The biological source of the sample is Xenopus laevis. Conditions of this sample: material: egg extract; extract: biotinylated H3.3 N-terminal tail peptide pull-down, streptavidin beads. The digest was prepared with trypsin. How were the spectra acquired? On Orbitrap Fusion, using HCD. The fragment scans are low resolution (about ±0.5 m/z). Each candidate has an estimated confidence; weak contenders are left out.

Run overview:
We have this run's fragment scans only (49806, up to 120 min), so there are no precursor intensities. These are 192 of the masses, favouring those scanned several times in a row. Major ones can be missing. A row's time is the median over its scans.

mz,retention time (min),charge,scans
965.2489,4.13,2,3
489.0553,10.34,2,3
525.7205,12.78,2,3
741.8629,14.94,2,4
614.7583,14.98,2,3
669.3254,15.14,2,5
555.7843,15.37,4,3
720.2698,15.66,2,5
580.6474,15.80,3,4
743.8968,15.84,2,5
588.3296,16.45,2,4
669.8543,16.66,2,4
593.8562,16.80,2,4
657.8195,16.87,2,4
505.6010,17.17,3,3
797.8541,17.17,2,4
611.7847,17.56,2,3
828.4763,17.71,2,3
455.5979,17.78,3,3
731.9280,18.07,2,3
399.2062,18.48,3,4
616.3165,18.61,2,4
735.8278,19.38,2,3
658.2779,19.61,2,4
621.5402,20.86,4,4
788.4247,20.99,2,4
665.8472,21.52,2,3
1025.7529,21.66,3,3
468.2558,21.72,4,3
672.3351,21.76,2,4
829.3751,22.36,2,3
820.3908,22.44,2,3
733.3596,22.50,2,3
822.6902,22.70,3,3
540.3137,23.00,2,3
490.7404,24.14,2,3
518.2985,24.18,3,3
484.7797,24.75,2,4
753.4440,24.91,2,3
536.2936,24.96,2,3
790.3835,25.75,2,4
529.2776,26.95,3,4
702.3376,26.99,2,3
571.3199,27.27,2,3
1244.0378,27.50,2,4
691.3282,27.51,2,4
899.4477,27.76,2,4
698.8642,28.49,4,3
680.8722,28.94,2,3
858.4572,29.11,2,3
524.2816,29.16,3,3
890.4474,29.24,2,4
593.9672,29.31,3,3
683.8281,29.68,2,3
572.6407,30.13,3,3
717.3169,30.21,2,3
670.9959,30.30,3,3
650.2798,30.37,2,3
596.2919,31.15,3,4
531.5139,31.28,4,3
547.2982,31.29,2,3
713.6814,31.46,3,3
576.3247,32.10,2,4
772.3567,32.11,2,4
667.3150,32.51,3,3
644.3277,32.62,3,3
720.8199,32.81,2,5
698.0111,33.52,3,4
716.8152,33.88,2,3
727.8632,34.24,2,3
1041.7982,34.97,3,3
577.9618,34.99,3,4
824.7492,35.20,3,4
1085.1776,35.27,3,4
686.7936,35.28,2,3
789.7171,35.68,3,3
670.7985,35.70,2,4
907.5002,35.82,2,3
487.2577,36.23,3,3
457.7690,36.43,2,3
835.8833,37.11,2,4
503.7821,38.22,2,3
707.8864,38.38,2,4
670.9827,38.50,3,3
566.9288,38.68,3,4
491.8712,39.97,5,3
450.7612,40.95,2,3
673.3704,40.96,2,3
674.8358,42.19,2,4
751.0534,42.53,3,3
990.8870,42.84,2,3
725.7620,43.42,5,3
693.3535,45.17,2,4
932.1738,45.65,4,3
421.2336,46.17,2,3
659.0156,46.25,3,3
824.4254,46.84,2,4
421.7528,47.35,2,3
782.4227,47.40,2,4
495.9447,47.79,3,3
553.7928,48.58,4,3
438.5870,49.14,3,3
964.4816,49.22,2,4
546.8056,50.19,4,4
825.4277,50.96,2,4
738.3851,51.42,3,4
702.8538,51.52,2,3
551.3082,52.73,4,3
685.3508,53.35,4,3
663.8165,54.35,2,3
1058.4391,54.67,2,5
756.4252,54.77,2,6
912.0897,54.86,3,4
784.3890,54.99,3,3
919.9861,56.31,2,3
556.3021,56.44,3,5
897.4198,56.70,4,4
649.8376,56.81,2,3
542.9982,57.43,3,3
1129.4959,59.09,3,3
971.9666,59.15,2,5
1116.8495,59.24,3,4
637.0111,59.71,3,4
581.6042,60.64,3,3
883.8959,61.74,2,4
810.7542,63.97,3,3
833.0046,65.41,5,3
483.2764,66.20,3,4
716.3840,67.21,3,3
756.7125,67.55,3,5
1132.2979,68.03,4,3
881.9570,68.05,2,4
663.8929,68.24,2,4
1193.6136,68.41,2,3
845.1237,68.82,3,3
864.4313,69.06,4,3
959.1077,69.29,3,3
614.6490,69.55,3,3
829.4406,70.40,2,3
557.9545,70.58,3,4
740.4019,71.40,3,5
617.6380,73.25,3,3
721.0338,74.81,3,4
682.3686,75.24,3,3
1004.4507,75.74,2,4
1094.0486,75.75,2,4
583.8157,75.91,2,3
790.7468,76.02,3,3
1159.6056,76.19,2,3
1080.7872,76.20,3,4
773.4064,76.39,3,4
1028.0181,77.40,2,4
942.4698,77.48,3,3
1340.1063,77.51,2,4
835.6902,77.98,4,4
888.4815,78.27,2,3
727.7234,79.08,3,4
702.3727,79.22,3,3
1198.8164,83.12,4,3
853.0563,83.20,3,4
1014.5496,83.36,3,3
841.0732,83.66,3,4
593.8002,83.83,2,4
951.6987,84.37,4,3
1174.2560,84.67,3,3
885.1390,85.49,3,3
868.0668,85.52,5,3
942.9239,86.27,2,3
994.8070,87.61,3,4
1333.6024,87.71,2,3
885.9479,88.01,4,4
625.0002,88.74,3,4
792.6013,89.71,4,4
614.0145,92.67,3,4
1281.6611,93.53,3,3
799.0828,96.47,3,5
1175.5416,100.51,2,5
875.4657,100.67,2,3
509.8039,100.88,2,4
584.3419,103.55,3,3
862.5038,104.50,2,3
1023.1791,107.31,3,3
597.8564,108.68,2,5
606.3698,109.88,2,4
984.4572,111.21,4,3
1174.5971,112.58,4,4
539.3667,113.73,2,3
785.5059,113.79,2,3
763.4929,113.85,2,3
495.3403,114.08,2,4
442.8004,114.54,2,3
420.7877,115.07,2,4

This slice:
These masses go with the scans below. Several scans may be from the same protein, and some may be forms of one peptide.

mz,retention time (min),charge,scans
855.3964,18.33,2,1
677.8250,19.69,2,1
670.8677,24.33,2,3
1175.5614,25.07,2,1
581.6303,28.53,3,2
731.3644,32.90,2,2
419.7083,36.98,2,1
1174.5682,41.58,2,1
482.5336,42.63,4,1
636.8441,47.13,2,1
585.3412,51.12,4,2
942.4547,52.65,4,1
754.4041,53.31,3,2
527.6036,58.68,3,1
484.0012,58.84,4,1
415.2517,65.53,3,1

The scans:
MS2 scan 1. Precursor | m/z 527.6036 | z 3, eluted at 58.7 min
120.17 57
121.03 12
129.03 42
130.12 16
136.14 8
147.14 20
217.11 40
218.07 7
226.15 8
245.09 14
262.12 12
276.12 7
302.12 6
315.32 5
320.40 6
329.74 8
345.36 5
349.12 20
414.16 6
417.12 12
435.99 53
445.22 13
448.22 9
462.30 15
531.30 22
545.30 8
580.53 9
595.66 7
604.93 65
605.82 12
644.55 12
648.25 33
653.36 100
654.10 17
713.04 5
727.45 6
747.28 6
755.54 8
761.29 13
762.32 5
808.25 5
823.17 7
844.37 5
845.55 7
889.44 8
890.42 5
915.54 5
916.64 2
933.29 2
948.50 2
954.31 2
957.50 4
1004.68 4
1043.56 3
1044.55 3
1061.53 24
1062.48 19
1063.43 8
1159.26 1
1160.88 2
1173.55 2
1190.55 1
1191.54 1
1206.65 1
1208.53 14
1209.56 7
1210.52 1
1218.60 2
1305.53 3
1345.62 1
Identified fragments: 147.14: y1, 262.12: y2, 349.12: y3, 462.30: y4, 648.25: y6, 761.29: y7, 889.44: y8, 1061.53: y10, 531.30: y10^2, 1208.53: y11, 604.93: y11^2, 1305.53: y12, 653.36: y12^2, 435.99: y12^3, 755.54: y14^2, 129.03: b2, 276.12: b3, 245.09: y2-NH3, 1043.56: y10-H2O, 915.54: b9-H2O, 445.22: y8^2 or y4-NH3, 120.17: imm F, 762.32: y7 isotope, 890.42: y8 isotope, 916.64: b9-H2O isotope, 1062.48: y10 isotope, 1209.56: y11 isotope
Plausible peptides:
#1 AGFPFGDKLGEISDK, probability 99%

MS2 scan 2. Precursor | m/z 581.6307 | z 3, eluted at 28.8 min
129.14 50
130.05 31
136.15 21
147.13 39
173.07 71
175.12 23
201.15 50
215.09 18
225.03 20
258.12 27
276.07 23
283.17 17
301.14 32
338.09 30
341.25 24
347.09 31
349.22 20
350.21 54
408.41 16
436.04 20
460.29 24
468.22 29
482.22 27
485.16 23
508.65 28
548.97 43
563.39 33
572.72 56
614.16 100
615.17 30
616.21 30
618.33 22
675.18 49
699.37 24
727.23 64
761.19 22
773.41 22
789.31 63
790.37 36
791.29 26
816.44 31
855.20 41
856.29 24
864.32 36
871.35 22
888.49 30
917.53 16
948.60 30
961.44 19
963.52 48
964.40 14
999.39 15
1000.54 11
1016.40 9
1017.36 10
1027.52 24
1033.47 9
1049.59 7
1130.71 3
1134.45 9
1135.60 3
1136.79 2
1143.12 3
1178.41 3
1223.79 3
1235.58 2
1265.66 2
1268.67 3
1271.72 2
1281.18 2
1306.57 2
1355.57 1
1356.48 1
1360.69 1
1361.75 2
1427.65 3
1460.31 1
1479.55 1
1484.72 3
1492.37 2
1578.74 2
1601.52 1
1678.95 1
Identified fragments: 147.13: y1, 276.07: y2, 347.09: y3, 460.29: y4, 618.33: y6, 675.18: y7, 789.31: y8, 888.49: y9, 1016.40: y10, 508.65: y10^2, 225.03: b2, 338.09: b3, 485.16: b4, 614.16: b5, 727.23: b6, 855.20: b7, 563.39: b10^2, 258.12: y2-H2O, 871.35: y9-NH3, 999.39: y10-NH3, 615.17: b5 isotope, 790.37: y8 isotope, 856.29: b7 isotope, 1000.54: y10-NH3 isotope
Plausible peptides:
#1 SHLM[Oxidation]EIQVNGGTIAEK, probability 99%

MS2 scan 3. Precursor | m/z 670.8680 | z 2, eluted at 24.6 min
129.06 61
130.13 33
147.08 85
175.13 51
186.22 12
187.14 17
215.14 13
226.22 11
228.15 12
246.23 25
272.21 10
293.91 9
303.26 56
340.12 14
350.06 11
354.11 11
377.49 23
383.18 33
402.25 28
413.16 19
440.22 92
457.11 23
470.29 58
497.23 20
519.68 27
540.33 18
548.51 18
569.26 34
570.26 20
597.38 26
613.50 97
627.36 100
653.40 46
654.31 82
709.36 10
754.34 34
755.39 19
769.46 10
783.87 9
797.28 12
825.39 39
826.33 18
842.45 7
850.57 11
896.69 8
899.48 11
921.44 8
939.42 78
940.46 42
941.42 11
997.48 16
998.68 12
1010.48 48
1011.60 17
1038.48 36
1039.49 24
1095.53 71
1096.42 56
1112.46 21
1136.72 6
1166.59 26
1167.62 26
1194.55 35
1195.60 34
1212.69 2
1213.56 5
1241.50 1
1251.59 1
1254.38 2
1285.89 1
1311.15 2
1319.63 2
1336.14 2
Identified fragments: 147.08: y1, 246.23: y2, 303.26: y3, 402.25: y4, 755.39: y8, 842.45: y9, 899.48: y10, 613.50: y13^2, 187.14: b2, 754.34: b8, 825.39: b9, 939.42: b10, 470.29: b10^2, 1038.48: b11, 1095.53: b12, 1194.55: b13, 129.06: y1-H2O, 228.15: y2-H2O, 1136.72: y12-H2O, 921.44: b10-H2O, 1166.59: a13, 569.26: y6-H2O or b6-NH3, 826.33: b9 isotope, 940.46: b10 isotope, 1039.49: b11 isotope, 1096.42: b12 isotope
Plausible peptides:
#1 DAVRGSPAANVGVK, probability 99%

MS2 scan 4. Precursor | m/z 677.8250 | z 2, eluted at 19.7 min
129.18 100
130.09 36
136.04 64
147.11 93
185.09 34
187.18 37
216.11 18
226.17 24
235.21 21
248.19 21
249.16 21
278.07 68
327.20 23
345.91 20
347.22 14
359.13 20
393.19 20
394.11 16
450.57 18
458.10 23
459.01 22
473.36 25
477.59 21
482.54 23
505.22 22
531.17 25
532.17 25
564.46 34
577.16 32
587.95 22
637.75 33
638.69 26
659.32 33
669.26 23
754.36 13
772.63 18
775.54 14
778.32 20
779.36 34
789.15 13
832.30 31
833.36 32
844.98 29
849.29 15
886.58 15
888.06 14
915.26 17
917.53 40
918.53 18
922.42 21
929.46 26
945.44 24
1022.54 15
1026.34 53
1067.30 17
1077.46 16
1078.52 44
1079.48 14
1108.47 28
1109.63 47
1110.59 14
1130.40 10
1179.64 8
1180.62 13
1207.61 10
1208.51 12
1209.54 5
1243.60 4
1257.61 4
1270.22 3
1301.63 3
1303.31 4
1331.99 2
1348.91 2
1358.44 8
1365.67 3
Identified fragments: 147.11: y1, 278.07: y2, 393.19: y3, 778.32: y7, 915.26: y8, 458.10: y8^2, 1243.60: y11, 226.17: b2, 327.20: b3, 577.16: b5, 849.29: b8, 1077.46: b10, 1208.51: b11, 129.18: y1-H2O, 832.30: b8-NH3, 945.44: b9-NH3, 1209.54: b11 isotope
Plausible peptides:
#1 [Gln->pyro-Glu]-QNTLHSQGIDMK, probability 99%

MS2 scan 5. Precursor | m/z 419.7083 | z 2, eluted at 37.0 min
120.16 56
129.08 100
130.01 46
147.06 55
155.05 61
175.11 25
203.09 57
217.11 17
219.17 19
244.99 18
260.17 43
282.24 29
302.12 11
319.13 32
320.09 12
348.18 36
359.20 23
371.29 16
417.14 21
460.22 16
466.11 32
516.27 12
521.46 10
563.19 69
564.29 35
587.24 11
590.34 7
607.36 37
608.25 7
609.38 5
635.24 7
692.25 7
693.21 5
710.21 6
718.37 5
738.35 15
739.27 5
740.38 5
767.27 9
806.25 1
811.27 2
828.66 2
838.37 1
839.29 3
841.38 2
Relative to scan 1, this peptide measures about 742.39 Da lighter. Shared peaks include that scan's b2 and y1. Moved by the same mass, divided by the ion's charge: that scan's y10 to 319.13 (y3 here), y11 to 466.11 (y4 here), y12 to 563.19 (y5 here), y12^2 to 282.24 (y5^2 here).
Identified fragments: 147.06: y1, 319.13: y3, 466.11: y4, 563.19: y5, 282.24: y5^2, 710.21: y6, 767.27: y7, 129.08: b2, 244.99: y2-NH3, 302.12: y3-NH3, 120.16: imm F, 564.29: y5 isotope
Plausible peptides:
#1 AGFPFGDK, probability 99%

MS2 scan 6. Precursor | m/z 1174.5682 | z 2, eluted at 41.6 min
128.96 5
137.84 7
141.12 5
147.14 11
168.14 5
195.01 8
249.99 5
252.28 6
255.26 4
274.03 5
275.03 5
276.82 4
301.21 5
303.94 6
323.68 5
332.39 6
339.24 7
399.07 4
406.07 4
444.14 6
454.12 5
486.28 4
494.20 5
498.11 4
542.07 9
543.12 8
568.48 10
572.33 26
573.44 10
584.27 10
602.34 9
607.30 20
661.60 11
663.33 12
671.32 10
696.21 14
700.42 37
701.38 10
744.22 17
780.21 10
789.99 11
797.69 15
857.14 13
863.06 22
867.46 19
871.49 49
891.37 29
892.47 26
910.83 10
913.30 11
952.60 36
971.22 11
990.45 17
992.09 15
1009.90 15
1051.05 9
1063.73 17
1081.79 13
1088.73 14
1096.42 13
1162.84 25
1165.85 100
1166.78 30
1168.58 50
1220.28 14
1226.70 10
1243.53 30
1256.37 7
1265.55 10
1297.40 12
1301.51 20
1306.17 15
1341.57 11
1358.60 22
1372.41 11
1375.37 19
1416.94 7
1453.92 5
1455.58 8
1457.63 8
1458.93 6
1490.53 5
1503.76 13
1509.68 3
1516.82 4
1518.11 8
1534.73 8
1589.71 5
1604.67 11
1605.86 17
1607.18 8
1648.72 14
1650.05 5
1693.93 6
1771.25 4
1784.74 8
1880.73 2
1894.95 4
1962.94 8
Identified fragments: 572.33: y5, 700.42: y6, 1243.53: y11, 1358.60: y12, 1457.63: y13, 1604.67: y14, 871.49: y15^2, 952.60: y16^2, 1009.90: y17^2, 444.14: b4, 607.30: b5, 744.22: b6, 891.37: b7, 990.45: b8, 1648.72: b14, 1341.57: y12-NH3, 1165.85: precursor-H2O^2, 573.44: y5 isotope, 701.38: y6 isotope
Plausible peptides:
#1 SLENYHFVDENGKDQGINIR, probability 90%

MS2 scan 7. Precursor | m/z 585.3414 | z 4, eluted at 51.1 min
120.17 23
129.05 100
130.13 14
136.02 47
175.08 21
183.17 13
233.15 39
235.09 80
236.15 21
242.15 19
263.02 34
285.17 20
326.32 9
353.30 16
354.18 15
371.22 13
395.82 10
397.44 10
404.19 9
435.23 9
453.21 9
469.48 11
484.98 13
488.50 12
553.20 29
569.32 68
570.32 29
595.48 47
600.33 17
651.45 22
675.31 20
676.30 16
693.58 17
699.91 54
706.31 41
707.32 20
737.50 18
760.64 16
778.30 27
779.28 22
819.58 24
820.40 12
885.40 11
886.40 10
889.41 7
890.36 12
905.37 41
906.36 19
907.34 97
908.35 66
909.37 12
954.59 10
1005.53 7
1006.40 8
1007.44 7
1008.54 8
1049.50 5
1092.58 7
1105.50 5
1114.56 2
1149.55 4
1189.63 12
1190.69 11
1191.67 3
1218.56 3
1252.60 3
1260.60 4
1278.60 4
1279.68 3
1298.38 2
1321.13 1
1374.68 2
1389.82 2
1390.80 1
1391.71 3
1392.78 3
Identified fragments: 175.08: y1, 569.32: y5, 285.17: y5^2, 706.31: y6, 819.58: y7, 1005.53: y9, 1092.58: y10, 1189.63: y11, 595.48: y11^2, 397.44: y11^3, 1389.82: y13, 1049.50: y19^2, 699.91: y19^3, 1105.50: y20^2, 737.50: y20^3, 242.15: b2, 553.20: b5, 1149.55: b10, 760.64: b14^2, 885.40: b16^2, 1008.54: a9, 435.23: b4-NH3 or y12^3, 570.32: y5 isotope, 707.32: y6 isotope, 820.40: y7 isotope, 1190.69: y11 isotope, 1390.80: y13 isotope
Plausible peptides:
#1 KLPLTQHMSIPSSVIHPVVVR, probability 99%

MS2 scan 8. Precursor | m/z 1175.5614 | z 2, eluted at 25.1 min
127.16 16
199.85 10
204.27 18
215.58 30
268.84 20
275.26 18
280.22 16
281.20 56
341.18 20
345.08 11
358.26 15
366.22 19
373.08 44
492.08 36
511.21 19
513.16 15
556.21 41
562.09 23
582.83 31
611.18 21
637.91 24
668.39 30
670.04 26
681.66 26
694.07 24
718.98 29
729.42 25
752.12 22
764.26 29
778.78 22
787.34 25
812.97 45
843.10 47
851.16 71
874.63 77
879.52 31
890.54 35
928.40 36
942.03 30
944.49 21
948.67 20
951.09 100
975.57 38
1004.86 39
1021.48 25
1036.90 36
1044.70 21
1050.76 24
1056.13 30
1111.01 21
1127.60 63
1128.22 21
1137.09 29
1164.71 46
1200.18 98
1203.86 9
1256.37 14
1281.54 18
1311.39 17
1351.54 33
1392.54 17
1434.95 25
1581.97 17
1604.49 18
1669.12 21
Identified fragments: -
Plausible peptides: no confident match

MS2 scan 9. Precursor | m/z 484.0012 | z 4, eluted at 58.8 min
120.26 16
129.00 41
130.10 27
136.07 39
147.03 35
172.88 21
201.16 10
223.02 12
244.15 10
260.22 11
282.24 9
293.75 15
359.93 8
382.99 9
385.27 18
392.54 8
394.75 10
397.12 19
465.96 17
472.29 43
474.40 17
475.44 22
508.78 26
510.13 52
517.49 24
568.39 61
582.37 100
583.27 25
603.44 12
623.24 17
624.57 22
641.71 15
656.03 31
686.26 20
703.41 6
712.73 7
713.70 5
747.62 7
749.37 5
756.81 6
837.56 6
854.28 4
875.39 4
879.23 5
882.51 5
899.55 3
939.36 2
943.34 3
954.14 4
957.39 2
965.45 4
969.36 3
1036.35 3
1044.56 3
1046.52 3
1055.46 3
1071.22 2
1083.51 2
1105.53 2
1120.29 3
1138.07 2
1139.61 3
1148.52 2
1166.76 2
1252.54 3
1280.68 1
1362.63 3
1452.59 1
Identified fragments: 147.03: y1, 260.22: y2, 510.13: y4, 623.24: y5, 899.55: y7, 686.26: y11^2, 282.24: b5^2, 359.93: b6^2, 474.40: b8^2, 517.49: b9^2, 582.37: b10^2, 656.03: b11^2, 475.44: b12^3, 837.56: b14^2, 882.51: y7-NH3, 969.36: y8-NH3, 508.78: b9-H2O^2, 703.41: b12-H2O^2, 129.00: a1 or y1-H2O, 120.26: imm F, 136.07: imm Y
Plausible peptides:
#1 RYEGGREVSEFLSYLK, probability 99%

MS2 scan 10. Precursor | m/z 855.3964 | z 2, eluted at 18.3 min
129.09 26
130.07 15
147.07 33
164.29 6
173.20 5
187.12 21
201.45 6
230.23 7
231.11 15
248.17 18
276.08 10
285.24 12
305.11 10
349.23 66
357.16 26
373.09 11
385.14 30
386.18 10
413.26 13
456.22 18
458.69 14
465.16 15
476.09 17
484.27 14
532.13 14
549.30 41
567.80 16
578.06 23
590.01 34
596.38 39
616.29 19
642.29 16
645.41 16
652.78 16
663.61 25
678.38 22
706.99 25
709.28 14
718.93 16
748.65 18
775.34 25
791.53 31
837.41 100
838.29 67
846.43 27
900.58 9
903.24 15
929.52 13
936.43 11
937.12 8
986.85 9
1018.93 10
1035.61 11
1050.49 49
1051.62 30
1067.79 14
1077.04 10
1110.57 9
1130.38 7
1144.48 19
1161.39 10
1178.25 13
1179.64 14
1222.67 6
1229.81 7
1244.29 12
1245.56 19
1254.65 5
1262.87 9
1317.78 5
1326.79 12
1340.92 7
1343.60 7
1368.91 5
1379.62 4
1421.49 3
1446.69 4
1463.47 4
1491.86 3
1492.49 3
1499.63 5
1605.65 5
Identified fragments: 147.07: y1, 248.17: y2, 349.23: y3, 549.30: y5, 678.38: y6, 1050.49: y9, 590.01: y10^2, 663.61: y11^2, 385.14: b4, 532.13: b5, 775.34: b7, 1161.39: b10, 129.09: y1-H2O, 230.23: y2-H2O, 231.11: y2-NH3, 642.29: b6-H2O, 1144.48: b10-NH3, 1245.56: b11-NH3, 1343.60: b12-H2O, 357.16: a4, 846.43: precursor-H2O^2, 386.18: b4 isotope, 1051.62: y9 isotope
Plausible peptides:
#1 [Gln->pyro-Glu]-QSGEFKDQEETVTTK, probability 99%

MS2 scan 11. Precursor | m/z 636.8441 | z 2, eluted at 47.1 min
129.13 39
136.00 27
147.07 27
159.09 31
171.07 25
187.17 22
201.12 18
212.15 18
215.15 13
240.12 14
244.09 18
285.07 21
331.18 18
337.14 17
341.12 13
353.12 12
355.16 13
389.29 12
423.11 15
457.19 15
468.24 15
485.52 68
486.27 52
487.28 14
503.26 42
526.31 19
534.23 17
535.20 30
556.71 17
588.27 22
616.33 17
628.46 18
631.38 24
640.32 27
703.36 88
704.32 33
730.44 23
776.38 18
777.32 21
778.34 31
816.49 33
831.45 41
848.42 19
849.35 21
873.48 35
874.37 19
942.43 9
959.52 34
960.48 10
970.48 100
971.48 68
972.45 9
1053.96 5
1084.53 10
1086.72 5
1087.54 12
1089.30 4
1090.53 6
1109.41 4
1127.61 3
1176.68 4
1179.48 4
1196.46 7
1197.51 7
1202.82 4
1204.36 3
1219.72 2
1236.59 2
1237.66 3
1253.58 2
Identified fragments: 147.07: y1, 331.18: y3, 503.26: y5, 616.33: y6, 703.36: y7, 816.49: y8, 873.48: y9, 970.48: y10, 1084.53: y11, 457.19: b5, 942.43: b10, 129.13: y1-H2O, 201.12: y2-NH3, 171.07: b2-H2O, 285.07: b3-H2O, 640.32: b7-NH3, 1109.41: b12-NH3, 486.27: y10^2 or y5-NH3, 704.32: y7 isotope, 874.37: y9 isotope, 971.48: y10 isotope
Plausible peptides:
#1 STNPGISIGDIAK, probability 99%

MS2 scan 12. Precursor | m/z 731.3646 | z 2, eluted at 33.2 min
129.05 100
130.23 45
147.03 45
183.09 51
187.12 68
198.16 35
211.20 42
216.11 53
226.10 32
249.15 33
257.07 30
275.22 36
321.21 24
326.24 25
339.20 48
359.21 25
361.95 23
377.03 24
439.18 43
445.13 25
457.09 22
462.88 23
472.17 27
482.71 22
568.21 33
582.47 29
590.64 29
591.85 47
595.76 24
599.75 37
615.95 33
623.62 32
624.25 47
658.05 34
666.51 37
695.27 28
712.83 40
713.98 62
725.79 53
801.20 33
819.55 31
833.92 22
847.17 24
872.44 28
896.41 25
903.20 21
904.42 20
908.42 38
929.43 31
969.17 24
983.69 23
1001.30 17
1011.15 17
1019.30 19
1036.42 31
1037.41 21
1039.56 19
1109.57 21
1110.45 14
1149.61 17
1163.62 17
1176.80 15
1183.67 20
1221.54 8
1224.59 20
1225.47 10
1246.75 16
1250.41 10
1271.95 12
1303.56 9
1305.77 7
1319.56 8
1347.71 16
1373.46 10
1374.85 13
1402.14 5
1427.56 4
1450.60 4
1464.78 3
Identified fragments: 147.03: y1, 275.22: y2, 445.13: y4, 908.42: y8, 1036.42: y9, 1149.61: y10, 1246.75: y11, 624.25: y11^2, 1374.85: y12, 216.11: b2, 129.05: y1-H2O, 257.07: y2-H2O, 198.16: b2-H2O, 1037.41: y9 isotope
Plausible peptides:
#1 SQPLQAMNM[Oxidation]GLQK, probability 65%
#2 SQPLQAM[Oxidation]NMGLQK, probability 35%

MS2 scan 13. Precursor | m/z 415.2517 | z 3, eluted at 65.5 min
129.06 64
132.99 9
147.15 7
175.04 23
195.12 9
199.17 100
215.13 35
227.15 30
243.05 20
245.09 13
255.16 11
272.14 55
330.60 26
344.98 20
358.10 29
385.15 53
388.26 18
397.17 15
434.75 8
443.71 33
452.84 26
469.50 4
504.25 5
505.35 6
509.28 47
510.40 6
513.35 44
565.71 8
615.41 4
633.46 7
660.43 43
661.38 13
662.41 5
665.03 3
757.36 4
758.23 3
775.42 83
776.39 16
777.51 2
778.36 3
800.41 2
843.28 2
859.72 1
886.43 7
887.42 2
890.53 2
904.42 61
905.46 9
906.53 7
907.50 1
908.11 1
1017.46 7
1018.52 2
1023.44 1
Identified fragments: 175.04: y1, 272.14: y2, 385.15: y3, 513.35: y4, 660.43: y5, 330.60: y5^2, 775.42: y6, 388.26: y6^2, 904.42: y7, 452.84: y7^2, 1017.46: y8, 509.28: y8^2, 565.71: y9^2, 227.15: b2, 255.16: y2-NH3, 757.36: y6-H2O, 886.43: y7-H2O, 199.17: a2, 661.38: y5 isotope, 776.39: y6 isotope, 905.46: y7 isotope, 1018.52: y8 isotope
Plausible peptides:
#1 LLLEDFKIPR, probability 99%

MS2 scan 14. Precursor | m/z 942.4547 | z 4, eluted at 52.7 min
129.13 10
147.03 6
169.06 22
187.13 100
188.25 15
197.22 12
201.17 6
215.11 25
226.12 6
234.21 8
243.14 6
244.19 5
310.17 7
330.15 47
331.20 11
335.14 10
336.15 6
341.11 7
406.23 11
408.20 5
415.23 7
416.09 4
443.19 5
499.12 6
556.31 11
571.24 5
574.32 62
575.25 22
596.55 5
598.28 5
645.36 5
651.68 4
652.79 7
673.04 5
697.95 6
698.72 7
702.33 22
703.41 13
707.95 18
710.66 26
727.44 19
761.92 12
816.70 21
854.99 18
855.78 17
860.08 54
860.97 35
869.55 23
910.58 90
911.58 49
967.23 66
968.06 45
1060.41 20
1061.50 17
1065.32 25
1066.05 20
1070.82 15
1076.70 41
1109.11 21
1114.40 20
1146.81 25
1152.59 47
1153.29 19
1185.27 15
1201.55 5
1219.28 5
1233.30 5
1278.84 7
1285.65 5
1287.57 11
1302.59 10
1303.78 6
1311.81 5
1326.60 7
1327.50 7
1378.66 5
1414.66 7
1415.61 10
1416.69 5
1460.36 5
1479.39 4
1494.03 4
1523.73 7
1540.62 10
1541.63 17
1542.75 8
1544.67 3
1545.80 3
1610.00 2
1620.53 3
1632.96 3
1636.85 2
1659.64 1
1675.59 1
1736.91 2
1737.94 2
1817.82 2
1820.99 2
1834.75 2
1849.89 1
Identified fragments: 147.03: y1, 234.21: y2, 335.14: y3, 406.23: y4, 574.32: y6, 702.33: y7, 1302.59: y13, 1544.67: y15, 816.70: y16^2, 860.08: y17^2, 910.58: y18^2, 967.23: y19^2, 710.66: y21^3, 1109.11: y33^3, 1146.81: y34^3, 215.11: b2, 330.15: b3, 443.19: b4, 571.24: b6, 1114.40: b11, 1414.66: b14, 707.95: b14^2, 1834.75: b18, 129.13: y1-H2O, 556.31: y6-H2O, 1285.65: y13-NH3, 727.44: b15-H2O^2, 1540.62: b16-H3PO4, 1620.53: b16-H2O, 1736.91: b18-H3PO4, 1849.89: b19-H3PO4, 187.13: a2, 415.23: a4, 1065.32: y21^2 or b31^3, 575.25: y6 isotope, 1303.78: y13 isotope, 1545.80: y15 isotope, 1737.94: b18-H3PO4 isotope
Plausible peptides:
#1 TIDLGAAAHYTGDQGS[Phospho]PVLTSSNQNQASTVKPAATSK, probability 85%
#2 TIDLGAAAHYT[Phospho]GDQGSPVLTSSNQNQASTVKPAATSK, probability 5%

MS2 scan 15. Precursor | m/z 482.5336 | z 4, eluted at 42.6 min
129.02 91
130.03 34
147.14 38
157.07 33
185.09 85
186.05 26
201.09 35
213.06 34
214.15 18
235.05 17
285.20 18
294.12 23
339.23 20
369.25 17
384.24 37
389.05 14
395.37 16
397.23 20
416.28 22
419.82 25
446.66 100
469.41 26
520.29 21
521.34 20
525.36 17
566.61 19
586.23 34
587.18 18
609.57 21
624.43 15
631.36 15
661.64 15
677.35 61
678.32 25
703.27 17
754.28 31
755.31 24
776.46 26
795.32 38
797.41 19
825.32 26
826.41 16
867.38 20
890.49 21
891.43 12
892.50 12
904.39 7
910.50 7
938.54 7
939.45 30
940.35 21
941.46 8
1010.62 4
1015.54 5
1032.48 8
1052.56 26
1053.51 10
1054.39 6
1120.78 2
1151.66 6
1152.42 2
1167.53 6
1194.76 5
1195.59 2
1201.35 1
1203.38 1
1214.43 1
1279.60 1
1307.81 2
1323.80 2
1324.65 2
Identified fragments: 147.14: y1, 294.12: y2, 521.34: y4, 677.35: y6, 339.23: y6^2, 776.46: y7, 890.49: y8, 1032.48: y10, 213.06: b2, 1151.66: b12, 129.02: y1-H2O, 1015.54: y10-NH3, 185.09: a2, 938.54: a10, 678.32: y6 isotope, 891.43: y8 isotope
Plausible peptides:
#1 VLDAVRGSPAANVGVKVFK, probability 99%

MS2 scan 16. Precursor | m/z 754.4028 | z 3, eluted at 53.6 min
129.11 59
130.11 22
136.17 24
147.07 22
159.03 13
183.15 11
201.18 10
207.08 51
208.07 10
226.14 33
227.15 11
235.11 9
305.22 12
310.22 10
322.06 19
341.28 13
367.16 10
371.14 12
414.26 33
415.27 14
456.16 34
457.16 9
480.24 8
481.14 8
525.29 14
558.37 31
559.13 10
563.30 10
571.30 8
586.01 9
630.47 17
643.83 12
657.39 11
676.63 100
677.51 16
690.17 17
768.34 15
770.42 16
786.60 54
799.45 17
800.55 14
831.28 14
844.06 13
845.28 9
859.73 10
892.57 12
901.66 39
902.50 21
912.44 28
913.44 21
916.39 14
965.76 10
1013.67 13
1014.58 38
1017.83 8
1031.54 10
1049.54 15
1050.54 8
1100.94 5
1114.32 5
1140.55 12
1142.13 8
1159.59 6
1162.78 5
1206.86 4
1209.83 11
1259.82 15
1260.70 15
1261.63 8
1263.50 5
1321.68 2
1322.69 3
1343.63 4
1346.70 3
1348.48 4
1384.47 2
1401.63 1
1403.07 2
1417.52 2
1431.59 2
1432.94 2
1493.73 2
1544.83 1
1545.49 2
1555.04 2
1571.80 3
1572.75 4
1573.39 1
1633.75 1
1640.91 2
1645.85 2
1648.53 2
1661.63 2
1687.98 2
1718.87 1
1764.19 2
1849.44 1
Identified fragments: 147.07: y1, 310.22: y2, 367.16: y3, 480.24: y4, 799.45: y7, 912.44: y8, 1049.54: y9, 1162.78: y10, 1259.82: y11, 630.47: y11^2, 1571.80: y14, 786.60: y14^2, 844.06: y15^2, 563.30: y15^3, 901.66: y16^2, 965.76: y17^2, 676.63: y18^3, 235.11: b2, 690.17: b6, 129.11: y1-H2O, 1031.54: y9-H2O, 892.57: y16-H2O^2, 207.08: a2, 1321.68: a12, 136.17: imm Y, 913.44: y8 isotope, 1050.54: y9 isotope, 1572.75: y14 isotope
Plausible peptides:
#1 SFPKDDPSKPIHLTAFLGYK, probability 99%

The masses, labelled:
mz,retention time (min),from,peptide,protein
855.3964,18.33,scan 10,[Gln->pyro-Glu]-QSGEFKDQEETVTTK,clint1.S
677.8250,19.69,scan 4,[Gln->pyro-Glu]-QNTLHSQGIDMK,clint1.S
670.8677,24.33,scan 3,DAVRGSPAANVGVK,"TTR of Bos taurus, a contaminant"
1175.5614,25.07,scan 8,unknown,-
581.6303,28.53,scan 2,SHLM[Oxidation]EIQVNGGTIAEK,rpl3.L
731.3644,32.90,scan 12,SQPLQAMNM[Oxidation]GLQK (site uncertain),clint1.S
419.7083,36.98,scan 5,AGFPFGDK,clint1.S
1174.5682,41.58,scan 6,SLENYHFVDENGKDQGINIR,clint1.S
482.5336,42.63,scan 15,VLDAVRGSPAANVGVKVFK,"TTR of Bos taurus, a contaminant"
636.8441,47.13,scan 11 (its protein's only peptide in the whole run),STNPGISIGDIAK,hmgb3.S (rests on one peptide)
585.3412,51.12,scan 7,KLPLTQHMSIPSSVIHPVVVR,eif2b4.L
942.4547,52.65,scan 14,TIDLGAAAHYTGDQGS[Phospho]PVLTSSNQNQASTVKPAATSK (site uncertain),clint1.S
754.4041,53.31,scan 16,SFPKDDPSKPIHLTAFLGYK,rpl3.L
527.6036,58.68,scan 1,AGFPFGDKLGEISDK,clint1.S
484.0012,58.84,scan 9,RYEGGREVSEFLSYLK,pdia3.S
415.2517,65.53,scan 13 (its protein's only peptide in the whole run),LLLEDFKIPR,eif2d.S (rests on one peptide)

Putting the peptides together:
- Scans 1, 4, 5, 6, 10, 12 and 14: 7 peptides of Clathrin interactor 1 S homeolog (clint1.S, Q63ZU4). These scans cover residues 110-129, 193-207, 245-259, 283-319 and 459-483 of its 624 residues.
- Scans 2 and 16: 2 peptides of Large ribosomal subunit protein uL3 (rpl3.L, Q7ZYR1). These scans cover residues 31-50 and 178-193 of its 403 residues.
- Scans 3 and 15: 2 peptides of Transthyretin (TTR, O46375, Bos taurus), a common contaminant. These scans cover residues 36-54 of its 147 residues.